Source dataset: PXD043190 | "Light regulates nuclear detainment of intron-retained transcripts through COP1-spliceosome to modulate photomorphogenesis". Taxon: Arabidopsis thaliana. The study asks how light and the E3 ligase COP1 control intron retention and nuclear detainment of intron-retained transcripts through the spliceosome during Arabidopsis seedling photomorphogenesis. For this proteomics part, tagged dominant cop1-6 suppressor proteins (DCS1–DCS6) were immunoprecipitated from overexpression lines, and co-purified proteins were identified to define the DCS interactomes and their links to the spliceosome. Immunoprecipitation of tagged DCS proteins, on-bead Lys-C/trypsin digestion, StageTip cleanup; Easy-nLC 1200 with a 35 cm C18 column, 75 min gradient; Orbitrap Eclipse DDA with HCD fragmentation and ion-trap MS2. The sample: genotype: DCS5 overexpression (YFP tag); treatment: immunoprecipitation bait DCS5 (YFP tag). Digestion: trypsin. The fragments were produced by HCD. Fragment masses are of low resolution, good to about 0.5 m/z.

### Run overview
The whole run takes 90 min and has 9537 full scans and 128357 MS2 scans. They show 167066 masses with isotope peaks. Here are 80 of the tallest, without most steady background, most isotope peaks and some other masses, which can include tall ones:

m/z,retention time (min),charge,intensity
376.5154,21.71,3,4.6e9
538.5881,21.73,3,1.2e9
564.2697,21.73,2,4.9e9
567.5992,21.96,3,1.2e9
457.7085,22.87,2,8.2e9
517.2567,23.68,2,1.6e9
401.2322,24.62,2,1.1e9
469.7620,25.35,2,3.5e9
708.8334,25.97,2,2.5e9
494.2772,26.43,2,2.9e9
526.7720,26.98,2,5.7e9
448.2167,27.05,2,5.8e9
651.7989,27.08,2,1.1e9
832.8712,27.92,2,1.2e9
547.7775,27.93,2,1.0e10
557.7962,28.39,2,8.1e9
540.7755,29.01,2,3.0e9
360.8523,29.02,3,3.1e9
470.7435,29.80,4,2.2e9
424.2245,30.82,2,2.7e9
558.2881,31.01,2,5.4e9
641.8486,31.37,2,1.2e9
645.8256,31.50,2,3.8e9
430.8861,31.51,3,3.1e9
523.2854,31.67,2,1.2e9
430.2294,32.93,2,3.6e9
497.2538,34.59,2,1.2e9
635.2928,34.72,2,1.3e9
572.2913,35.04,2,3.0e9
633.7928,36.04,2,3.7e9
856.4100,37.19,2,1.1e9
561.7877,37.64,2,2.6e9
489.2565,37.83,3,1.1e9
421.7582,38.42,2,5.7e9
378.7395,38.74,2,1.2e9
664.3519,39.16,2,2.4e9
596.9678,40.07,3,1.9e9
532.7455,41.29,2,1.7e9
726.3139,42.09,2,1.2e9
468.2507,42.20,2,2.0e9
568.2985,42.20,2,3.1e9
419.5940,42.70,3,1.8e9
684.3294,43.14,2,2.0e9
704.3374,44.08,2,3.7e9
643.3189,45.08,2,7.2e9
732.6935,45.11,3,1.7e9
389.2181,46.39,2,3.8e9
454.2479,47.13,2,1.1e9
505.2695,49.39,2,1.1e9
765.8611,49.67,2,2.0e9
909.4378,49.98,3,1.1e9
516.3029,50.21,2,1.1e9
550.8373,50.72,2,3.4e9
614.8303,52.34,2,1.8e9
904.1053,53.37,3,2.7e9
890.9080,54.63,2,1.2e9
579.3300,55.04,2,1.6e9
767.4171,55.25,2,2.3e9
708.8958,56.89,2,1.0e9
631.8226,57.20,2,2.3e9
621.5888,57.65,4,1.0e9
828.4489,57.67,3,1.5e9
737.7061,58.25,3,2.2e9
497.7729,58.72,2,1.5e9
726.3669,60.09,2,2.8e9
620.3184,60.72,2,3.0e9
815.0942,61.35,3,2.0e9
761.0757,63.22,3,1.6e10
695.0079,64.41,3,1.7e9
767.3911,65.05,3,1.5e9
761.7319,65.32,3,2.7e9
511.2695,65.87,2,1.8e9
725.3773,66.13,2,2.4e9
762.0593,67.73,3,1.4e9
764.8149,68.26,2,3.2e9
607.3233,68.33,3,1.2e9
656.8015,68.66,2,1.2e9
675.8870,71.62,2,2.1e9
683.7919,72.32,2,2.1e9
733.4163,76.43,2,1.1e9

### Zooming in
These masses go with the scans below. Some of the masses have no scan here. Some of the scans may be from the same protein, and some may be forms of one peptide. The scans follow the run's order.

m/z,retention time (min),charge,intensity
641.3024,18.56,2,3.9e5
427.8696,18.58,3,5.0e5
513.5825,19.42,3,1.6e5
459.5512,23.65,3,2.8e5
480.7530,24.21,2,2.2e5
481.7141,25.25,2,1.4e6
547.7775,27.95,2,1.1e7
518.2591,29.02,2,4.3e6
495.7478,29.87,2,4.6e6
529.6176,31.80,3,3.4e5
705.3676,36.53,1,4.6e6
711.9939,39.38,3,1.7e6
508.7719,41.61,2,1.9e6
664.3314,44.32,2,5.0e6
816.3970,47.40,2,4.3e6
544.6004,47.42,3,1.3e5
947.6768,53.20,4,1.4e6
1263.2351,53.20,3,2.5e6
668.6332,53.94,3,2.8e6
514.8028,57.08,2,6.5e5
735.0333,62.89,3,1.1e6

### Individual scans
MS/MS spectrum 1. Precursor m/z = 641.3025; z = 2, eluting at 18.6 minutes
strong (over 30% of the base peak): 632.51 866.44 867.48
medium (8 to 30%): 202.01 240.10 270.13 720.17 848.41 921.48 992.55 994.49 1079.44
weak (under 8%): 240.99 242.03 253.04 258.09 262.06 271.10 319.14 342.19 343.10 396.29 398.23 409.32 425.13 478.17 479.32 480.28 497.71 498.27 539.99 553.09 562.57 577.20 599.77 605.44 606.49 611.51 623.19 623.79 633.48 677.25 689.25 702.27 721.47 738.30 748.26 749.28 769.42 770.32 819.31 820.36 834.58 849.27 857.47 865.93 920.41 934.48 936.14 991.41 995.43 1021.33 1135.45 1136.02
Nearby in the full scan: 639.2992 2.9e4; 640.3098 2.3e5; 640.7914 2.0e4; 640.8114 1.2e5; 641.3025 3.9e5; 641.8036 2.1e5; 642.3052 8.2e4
Peak assignments:
mz,ion
262.06,y2
425.13,y3
769.42,y7
866.44,y8
994.49,y9
857.47,b9
1135.45,b11
848.41,y8-H2O
270.13,b3-H2O
398.23,b4-H2O
992.55,a10
632.51,prec-H2O++
849.27,y8-H2O isotope
867.48,y8 isotope
995.43,y9 isotope
Best match: GTEKPGTGEYDK
ID confidence: 99%
Other candidates: n/a
From: Peptide methionine sulfoxide reductase B5 (MSRB5, Q9ZS91)

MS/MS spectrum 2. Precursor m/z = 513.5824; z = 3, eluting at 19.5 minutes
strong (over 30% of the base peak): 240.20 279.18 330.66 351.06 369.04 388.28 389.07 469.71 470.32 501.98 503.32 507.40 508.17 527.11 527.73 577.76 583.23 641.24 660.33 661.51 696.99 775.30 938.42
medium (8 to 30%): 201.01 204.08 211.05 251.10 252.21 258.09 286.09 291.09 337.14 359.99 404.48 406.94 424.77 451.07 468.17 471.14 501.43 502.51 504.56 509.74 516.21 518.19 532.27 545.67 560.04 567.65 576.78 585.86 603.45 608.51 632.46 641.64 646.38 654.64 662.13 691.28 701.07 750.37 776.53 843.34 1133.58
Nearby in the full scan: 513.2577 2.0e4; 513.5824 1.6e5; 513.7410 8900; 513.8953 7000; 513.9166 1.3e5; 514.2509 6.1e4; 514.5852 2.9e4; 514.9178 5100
Peak assignments:
mz,ion
204.08,y2
291.09,y3
516.21,y5
603.45,y6
660.33,y7
330.66,y7++
775.30,y8
938.42,y9
469.71,y9++
527.11,y10++
641.24,y12++
258.09,b2
696.99,b13++
468.17,b4-H2O
583.23,b5-H2O
503.32,b9-H2O++
388.28,y4 or y8++
661.51,y7 isotope
Best match: EKEVDYDGSKPSGK
ID confidence: 99%
Other candidates: n/a
From: hypothetical protein (AT9943_LOCUS5034, A0A7G2E565)

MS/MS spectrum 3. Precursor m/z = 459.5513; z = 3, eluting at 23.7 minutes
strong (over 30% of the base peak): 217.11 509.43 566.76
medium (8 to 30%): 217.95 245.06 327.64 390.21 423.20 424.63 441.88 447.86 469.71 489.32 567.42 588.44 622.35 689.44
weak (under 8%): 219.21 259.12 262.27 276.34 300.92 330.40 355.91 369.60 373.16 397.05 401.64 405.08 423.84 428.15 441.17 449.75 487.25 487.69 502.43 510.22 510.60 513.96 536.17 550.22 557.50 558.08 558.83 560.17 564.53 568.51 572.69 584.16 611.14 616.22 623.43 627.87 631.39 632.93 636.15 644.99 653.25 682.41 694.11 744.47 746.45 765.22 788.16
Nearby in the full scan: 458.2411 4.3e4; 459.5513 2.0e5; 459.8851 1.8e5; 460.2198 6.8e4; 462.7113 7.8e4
Peak assignments:
mz,ion
390.21,y3
489.32,y4
588.44,y5
689.44,y6
423.20,y7++
509.43,y9++
566.76,y10++
631.39,y11++
245.06,b2
622.35,y11-H2O++
217.11,a2
Best match: DEDGDRTVVNTR
ID confidence: 99%
Other candidates: n/a
From: At1g73885 (Q8L713)

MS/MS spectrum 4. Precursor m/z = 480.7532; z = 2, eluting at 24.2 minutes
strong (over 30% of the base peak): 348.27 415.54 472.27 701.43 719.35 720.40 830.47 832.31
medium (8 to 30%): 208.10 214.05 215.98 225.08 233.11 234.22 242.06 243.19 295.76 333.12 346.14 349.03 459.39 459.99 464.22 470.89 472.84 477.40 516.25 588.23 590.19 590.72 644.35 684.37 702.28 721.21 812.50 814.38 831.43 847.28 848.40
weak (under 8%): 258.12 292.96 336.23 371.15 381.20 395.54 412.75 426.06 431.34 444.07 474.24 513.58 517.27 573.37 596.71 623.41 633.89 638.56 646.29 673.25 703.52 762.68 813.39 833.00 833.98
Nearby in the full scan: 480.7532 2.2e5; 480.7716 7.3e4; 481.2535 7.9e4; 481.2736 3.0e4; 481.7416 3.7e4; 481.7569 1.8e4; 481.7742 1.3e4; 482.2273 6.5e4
Peak assignments:
mz,ion
348.27,y3
477.40,y4
590.19,y5
295.76,y5++
719.35,y6
847.28,y7
242.06,b2
371.15,b3
814.38,b7
573.37,y5-NH3
225.08,b2-NH3
214.05,a2
720.40,y6 isotope
Best match: IQELENSK
ID confidence: 95%
Other candidates: n/a
From: hypothetical protein (AT9943_LOCUS10908, A0A7G2ENQ0)

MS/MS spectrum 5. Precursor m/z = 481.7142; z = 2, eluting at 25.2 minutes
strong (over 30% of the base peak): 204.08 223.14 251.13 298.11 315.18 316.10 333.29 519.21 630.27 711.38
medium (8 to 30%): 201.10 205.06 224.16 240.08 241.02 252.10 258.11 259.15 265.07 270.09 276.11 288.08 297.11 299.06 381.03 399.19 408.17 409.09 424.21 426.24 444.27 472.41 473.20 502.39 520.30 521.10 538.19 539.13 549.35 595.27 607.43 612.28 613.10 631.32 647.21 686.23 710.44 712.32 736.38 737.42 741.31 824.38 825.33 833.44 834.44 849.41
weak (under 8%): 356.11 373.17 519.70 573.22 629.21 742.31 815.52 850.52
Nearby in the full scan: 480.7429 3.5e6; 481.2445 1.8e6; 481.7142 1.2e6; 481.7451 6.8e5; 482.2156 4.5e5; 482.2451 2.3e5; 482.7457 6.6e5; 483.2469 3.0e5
Peak assignments:
mz,ion
204.08,y2
333.29,y3
519.21,y4
647.21,y5
833.44,y7
630.27,b5
629.21,y5-H2O
298.11,b3-H2O
612.28,b5-H2O
741.31,b6-H2O
288.08,a3
315.18,y3-H2O or y5-H2O++
613.10,b5-H2O isotope
631.32,b5 isotope
Best match: EGEQWEGK
ID confidence: 99%
Other candidates: n/a
From: Protein transport protein SEC13 homolog B (SEC13B, O64740)

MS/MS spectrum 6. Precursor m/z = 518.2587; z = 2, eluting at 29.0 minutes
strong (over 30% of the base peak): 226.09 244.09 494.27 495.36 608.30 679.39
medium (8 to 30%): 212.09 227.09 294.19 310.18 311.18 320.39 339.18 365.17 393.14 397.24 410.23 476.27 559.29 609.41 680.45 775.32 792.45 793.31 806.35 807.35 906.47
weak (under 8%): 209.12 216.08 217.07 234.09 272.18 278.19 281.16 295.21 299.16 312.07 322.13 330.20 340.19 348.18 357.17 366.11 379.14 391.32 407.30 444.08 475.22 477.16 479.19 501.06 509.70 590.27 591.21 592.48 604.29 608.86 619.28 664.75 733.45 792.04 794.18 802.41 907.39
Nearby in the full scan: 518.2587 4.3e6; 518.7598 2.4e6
Peak assignments:
mz,ion
310.18,y2
397.24,y3
494.27,y4
608.30,y5
679.39,y6
792.45,y7
906.47,y8
244.09,b2
357.17,b3
379.14,y3-H2O
476.27,y4-H2O
590.27,y5-H2O
775.32,y7-NH3
226.09,b2-H2O
339.18,b3-H2O
410.23,b4-H2O
216.08,a2
495.36,y4 isotope
680.45,y6 isotope
793.31,y7 isotope
907.39,y8 isotope
Best match: ENLANPSYK
ID confidence: 99%
Other candidates: n/a
From: Peptidyl-prolyl cis-trans isomerase CYP38, chloroplastic (CYP38, Q9SSA5)

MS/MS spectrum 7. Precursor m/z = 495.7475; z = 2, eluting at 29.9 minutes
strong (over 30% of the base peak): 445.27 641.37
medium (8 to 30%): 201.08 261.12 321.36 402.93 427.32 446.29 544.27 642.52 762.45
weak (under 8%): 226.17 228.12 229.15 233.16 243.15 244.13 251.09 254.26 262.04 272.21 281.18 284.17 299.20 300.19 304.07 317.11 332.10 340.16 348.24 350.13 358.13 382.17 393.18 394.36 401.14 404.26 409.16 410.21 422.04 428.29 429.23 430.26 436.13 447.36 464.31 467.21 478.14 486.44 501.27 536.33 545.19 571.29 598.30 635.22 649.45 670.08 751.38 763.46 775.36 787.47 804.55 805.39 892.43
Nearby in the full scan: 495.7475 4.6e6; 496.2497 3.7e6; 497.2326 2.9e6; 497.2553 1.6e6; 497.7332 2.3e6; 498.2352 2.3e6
Peak assignments:
mz,ion
261.12,y2
348.24,y3
445.27,y4
544.27,y5
641.37,y6
321.36,y6++
402.93,y7++
350.13,b3
243.15,y2-H2O
244.13,y2-NH3
427.32,y4-H2O
332.10,b3-H2O
446.29,y4 isotope
545.19,y5 isotope
642.52,y6 isotope
Best match: ADYPVPSNK
ID confidence: 99%
Other candidates: n/a
From: Probable pyridoxal 5'-phosphate synthase subunit PDX2 (PDX2, Q8LAD0)

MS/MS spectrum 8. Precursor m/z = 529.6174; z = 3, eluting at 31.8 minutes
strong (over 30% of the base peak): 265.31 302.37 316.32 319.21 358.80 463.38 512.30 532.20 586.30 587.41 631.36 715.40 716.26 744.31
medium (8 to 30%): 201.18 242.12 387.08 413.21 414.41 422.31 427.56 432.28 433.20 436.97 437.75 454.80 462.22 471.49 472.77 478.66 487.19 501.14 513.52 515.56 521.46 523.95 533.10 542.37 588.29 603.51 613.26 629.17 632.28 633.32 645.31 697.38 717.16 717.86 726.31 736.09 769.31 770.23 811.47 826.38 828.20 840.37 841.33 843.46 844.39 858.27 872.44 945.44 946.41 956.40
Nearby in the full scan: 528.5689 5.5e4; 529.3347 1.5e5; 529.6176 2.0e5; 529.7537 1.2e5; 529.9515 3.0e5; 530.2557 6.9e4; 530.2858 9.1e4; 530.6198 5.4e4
Peak assignments:
mz,ion
319.21,y3
432.28,y4
265.31,y5++
586.30,y6
715.40,y7
843.46,y8
422.31,y8++
478.66,y9++
532.20,b5
631.36,b6
316.32,b6++
872.44,b8
436.97,b8++
512.30,y5-NH3
744.31,y14++ or b7
523.95,prec-H2O+++
533.10,b5 isotope
587.41,y6 isotope
632.28,b6 isotope
716.26,y7 isotope
Best match: VGHTHVLQEGPLSGR
ID confidence: 99%
Other candidates: n/a
From: ERBB-3 BINDING PROTEIN 1 (EBP1, Q96327)

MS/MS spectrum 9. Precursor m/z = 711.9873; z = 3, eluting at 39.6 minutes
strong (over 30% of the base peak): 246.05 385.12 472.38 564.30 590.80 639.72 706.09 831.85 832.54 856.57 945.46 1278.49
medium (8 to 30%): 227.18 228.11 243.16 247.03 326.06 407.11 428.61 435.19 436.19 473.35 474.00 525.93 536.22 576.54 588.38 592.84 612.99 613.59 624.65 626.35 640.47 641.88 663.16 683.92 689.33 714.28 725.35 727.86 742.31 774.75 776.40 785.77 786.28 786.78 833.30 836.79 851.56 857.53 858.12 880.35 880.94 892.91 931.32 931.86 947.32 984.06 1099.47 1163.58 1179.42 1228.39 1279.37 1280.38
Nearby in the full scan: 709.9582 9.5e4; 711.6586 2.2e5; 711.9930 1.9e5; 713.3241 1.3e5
Peak assignments:
mz,ion
246.05,y2
472.38,y4
856.57,y8
714.28,y12++
785.77,y14++
435.19,b4
564.30,b5
326.06,b6++
525.93,b9++
1179.42,b10
1278.49,b11
639.72,b11++
774.75,b14++
831.85,b15++
880.35,b16++
536.22,a5
742.31,y13++ or y7-NH3
706.09,prec-H2O+++
473.35,y4 isotope
857.53,y8 isotope
1279.37,b11 isotope
Best match: (pyro)-QGEHESGWREVPGDDPEVK
ID confidence: 99%
Other candidates: n/a
From: Cysteine proteinase inhibitor 6 (CYS6, Q8H0X6)

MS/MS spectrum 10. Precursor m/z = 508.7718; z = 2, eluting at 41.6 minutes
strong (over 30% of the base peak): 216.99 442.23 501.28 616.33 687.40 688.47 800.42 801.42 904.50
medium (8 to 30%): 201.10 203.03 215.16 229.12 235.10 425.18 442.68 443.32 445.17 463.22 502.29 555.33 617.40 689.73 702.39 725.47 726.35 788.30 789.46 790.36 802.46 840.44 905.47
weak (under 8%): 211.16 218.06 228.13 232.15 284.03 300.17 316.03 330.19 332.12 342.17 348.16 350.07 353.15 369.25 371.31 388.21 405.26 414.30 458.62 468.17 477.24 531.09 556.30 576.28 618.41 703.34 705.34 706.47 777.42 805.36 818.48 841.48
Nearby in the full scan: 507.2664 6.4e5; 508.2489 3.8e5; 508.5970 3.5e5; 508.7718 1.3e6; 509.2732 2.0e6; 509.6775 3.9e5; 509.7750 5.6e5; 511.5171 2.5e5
Peak assignments:
mz,ion
388.21,y3
501.28,y4
616.33,y5
687.40,y6
800.42,y7
216.99,b2
330.19,b3
502.29,y4 isotope
617.40,y5 isotope
688.47,y6 isotope
Best match: SEIADLNVR
ID confidence: 85%
Other candidates: n/a

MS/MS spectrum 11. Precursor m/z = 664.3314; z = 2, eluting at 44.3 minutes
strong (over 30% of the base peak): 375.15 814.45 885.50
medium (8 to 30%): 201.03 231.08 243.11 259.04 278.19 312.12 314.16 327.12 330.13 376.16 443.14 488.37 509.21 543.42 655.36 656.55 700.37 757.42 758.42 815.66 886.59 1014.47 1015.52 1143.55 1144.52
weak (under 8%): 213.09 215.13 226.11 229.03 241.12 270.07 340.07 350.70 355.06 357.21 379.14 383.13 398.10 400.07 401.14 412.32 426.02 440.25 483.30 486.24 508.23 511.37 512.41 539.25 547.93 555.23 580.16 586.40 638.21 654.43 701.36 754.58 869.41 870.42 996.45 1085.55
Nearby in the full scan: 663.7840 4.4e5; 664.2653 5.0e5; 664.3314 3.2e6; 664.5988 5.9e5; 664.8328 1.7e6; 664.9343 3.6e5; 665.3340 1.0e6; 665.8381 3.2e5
Peak assignments:
mz,ion
278.19,y2
375.15,y3
488.37,y4
700.37,y6
350.70,y6++
757.42,y7
814.45,y8
885.50,y9
1014.47,y10
1143.55,y11
314.16,b3
443.14,b4
357.21,y3-H2O
586.40,y5-NH3
996.45,y10-H2O
486.24,a5
655.36,prec-H2O++
376.16,y3 isotope
701.36,y6 isotope
758.42,y7 isotope
886.59,y9 isotope
1015.52,y10 isotope
1144.52,y11 isotope
Best match: AIEEAGGPDIPMK
ID confidence: 99%
Other candidates: n/a
From: L-ascorbate peroxidase T, chloroplastic (APXT, Q42593)

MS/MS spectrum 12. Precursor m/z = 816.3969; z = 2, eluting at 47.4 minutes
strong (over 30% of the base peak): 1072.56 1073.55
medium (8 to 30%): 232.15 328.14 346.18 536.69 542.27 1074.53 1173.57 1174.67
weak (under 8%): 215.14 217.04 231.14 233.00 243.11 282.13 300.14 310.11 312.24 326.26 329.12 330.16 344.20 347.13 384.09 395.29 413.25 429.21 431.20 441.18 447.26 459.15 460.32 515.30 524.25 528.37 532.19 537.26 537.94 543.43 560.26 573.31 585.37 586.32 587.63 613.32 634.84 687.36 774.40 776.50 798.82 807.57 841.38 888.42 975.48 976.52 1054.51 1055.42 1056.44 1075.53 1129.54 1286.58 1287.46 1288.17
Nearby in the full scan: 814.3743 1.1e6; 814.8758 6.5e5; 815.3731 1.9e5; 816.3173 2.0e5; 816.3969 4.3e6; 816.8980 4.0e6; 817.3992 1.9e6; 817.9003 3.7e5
Peak assignments:
mz,ion
232.15,y2
347.13,y3
460.32,y4
573.31,y5
687.36,y6
774.40,y7
888.42,y8
975.48,y9
1072.56,y10
536.69,y10++
1173.57,y11
1286.58,y12
217.04,b2
346.18,b3
459.15,b4
560.26,b5
215.14,y2-NH3
330.16,y3-NH3
1054.51,y10-H2O
1055.42,y10-NH3
328.14,b3-H2O
441.18,b4-H2O
542.27,b5-H2O
841.38,b8-NH3
431.20,a4
807.57,prec-H2O++
543.43,b5-H2O isotope
976.52,y9 isotope
1056.44,y10-NH3 isotope
1073.55,y10 isotope
1174.67,y11 isotope
1287.46,y12 isotope
Best match: ESELTPSNSNILDGR
ID confidence: 99%
Other candidates: n/a
From: Peptidyl-prolyl cis-trans isomerase CYP38, chloroplastic (CYP38, Q9SSA5)

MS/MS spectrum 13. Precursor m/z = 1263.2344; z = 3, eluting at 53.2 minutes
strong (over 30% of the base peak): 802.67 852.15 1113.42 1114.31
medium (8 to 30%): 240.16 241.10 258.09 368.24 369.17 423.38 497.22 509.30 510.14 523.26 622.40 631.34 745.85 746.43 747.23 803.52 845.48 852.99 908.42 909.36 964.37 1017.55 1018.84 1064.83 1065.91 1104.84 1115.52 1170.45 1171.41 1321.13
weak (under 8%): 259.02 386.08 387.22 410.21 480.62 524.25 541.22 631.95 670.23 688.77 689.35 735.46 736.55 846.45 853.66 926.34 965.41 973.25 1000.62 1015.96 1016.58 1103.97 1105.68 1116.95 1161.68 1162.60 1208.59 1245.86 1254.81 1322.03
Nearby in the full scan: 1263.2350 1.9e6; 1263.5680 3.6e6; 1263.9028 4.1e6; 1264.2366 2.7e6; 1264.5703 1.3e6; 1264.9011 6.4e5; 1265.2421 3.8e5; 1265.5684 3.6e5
Against scan 3, the neutral mass is about 2411.05 Da heavier. Recurring here: scan 3's y6, y7++, y9++ and y11++.
Peak assignments:
mz,ion
689.35,y6
845.48,y7
423.38,y7++
1017.55,y9
509.30,y9++
631.34,y11++
688.77,y12++
745.85,y13++
802.67,y14++
852.15,y15++
908.42,y16++
1015.96,y18++
1064.83,y19++
1113.42,y20++
1170.45,y21++
1321.13,y24++
258.09,b2
386.08,b3
240.16,b2-H2O
368.24,b3-H2O
497.22,b4-H2O
926.34,b8-H2O
846.45,y7 isotope
Best match: EQQEEGNEGFDGENPPSQIVINDEDGDRTVVNTR
ID confidence: 99%
Other candidates: n/a
From: At1g73885 (Q8L713)

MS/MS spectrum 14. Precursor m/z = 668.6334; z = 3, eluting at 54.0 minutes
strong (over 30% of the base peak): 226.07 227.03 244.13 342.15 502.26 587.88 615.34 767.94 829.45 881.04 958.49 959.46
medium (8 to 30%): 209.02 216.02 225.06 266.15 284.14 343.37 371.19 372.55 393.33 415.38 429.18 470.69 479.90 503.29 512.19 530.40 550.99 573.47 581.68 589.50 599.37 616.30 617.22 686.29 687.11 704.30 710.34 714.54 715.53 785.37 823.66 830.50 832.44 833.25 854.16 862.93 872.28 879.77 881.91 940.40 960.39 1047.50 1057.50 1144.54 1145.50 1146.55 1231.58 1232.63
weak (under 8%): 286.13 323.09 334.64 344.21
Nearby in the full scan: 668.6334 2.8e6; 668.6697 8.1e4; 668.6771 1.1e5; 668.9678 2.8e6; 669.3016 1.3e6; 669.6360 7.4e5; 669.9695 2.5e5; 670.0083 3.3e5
Peak assignments:
mz,ion
284.14,y2
371.19,y3
502.26,y4
615.34,y5
714.54,y6
829.45,y7
415.38,y7++
958.49,y8
479.90,y8++
1057.50,y9
1144.54,y10
1231.58,y11
710.34,y13++
767.94,y14++
832.44,y15++
881.04,y16++
587.88,y16+++
244.13,b2
266.15,y2-H2O
226.07,b2-H2O
323.09,b3-H2O
686.29,b13-H2O++
216.02,a2
503.29,y4 isotope
715.53,y6 isotope
830.50,y7 isotope
959.46,y8 isotope
1145.50,y10 isotope
1232.63,y11 isotope
Best match: ENPEDSTSSVEDVLMSHK
ID confidence: 99%
Other candidates: n/a
From: Nuclear pore complex protein NUP133 (NUP133, F4IGA5)

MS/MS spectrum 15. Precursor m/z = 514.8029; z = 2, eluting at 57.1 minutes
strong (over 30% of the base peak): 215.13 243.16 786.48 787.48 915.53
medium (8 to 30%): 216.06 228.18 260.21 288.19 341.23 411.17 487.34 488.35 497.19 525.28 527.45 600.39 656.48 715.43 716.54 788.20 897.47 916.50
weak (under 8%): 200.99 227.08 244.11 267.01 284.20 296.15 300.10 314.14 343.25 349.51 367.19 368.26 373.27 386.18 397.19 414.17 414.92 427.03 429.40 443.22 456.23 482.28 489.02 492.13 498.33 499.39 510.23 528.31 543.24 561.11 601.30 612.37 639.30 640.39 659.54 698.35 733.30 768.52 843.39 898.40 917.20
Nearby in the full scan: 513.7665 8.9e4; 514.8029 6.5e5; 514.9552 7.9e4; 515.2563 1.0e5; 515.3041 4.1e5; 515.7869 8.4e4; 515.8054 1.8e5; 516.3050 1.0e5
Peak assignments:
mz,ion
260.21,y2
373.27,y3
487.34,y4
600.39,y5
715.43,y6
786.48,y7
915.53,y8
243.16,b2
314.14,b3
656.48,b6
768.52,y7-H2O
897.47,y8-H2O
296.15,b3-H2O
411.17,b4-H2O
639.30,b6-NH3
215.13,a2
601.30,y5 isotope
716.54,y6 isotope
787.48,y7 isotope
916.50,y8 isotope
Best match: IEADLNLLK
ID confidence: 99%
Other candidates: n/a
From: Nuclear pore complex protein NUP133 (NUP133, F4IGA5)

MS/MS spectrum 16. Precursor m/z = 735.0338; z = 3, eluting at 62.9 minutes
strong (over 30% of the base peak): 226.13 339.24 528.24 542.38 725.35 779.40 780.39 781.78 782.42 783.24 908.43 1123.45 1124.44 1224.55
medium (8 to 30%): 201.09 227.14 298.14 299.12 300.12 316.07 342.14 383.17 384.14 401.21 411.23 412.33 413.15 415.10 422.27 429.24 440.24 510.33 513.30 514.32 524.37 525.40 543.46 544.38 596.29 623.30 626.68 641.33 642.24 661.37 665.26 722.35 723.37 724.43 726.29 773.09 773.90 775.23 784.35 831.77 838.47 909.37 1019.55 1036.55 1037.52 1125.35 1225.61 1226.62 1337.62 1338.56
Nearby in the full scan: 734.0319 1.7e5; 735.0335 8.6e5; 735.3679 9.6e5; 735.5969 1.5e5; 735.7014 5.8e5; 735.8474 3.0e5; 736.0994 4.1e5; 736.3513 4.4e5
Peak assignments:
mz,ion
665.26,y5
722.35,y6
779.40,y7
908.43,y8
1036.55,y9
1123.45,y10
1224.55,y11
1337.62,y12
781.78,y14++
831.77,y15++
201.09,b2
316.07,b3
429.24,b4
542.38,b5
641.33,b6
724.43,y13-H2O++
298.14,b3-H2O
411.23,b4-H2O
524.37,b5-H2O
623.30,b6-H2O
401.21,a4
514.32,a5
838.47,a8
543.46,b5 isotope
723.37,y6 isotope
780.39,y7 isotope
909.37,y8 isotope
1124.44,y10 isotope
1225.61,y11 isotope
1338.56,y12 isotope
Best match: EADILVPQLTSQEGGPETYR
ID confidence: 99%
Other candidates: n/a
From: Probable pyridoxal 5'-phosphate synthase subunit PDX2 (PDX2, Q8LAD0)

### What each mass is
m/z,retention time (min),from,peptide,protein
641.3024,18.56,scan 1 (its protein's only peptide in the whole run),GTEKPGTGEYDK,MSRB5 (rests on one peptide)
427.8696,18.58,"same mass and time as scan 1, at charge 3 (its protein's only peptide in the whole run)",GTEKPGTGEYDK,MSRB5 (rests on one peptide)
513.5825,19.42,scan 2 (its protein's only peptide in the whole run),EKEVDYDGSKPSGK,hypothetical protein (A0A7G2E565) (rests on one peptide)
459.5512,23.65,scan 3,DEDGDRTVVNTR,At1g73885 (Q8L713)
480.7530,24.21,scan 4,IQELENSK,hypothetical protein (A0A7G2ENQ0)
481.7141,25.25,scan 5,EGEQWEGK,SEC13B
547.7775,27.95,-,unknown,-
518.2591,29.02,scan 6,ENLANPSYK,CYP38
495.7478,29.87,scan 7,ADYPVPSNK,PDX2
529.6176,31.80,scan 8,VGHTHVLQEGPLSGR,EBP1
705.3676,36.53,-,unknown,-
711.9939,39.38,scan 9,(pyro)-QGEHESGWREVPGDDPEVK,CYS6
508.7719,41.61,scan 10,SEIADLNVR,-
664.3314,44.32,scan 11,AIEEAGGPDIPMK,APXT
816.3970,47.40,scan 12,ESELTPSNSNILDGR,CYP38
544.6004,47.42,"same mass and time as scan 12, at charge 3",ESELTPSNSNILDGR,CYP38
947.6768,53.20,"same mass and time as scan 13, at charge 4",EQQEEGNEGFDGENPPSQIVINDEDGDRTVVNTR,At1g73885 (Q8L713)
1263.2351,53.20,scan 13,EQQEEGNEGFDGENPPSQIVINDEDGDRTVVNTR,At1g73885 (Q8L713)
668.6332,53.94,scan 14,ENPEDSTSSVEDVLMSHK,NUP133
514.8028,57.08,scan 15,IEADLNLLK,NUP133
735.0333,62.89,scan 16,EADILVPQLTSQEGGPETYR,PDX2

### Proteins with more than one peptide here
- Scans 3 and 13: 2 peptides of At1g73885 (Q8L713). These scans cover residues 74-107 of its 212 residues.
- Scans 6 and 12: 2 peptides of Peptidyl-prolyl cis-trans isomerase CYP38, chloroplastic (CYP38, Q9SSA5). These scans cover residues 379-393 and 426-434 of its 437 residues.
- Scans 7 and 16: 2 peptides of Probable pyridoxal 5'-phosphate synthase subunit PDX2 (PDX2, Q8LAD0). These scans cover residues 119-138 and 158-166 of its 255 residues.
- Scans 14 and 15: 2 peptides of Nuclear pore complex protein NUP133 (NUP133, F4IGA5). These scans cover residues 1100-1108 and 1235-1252 of its 1285 residues.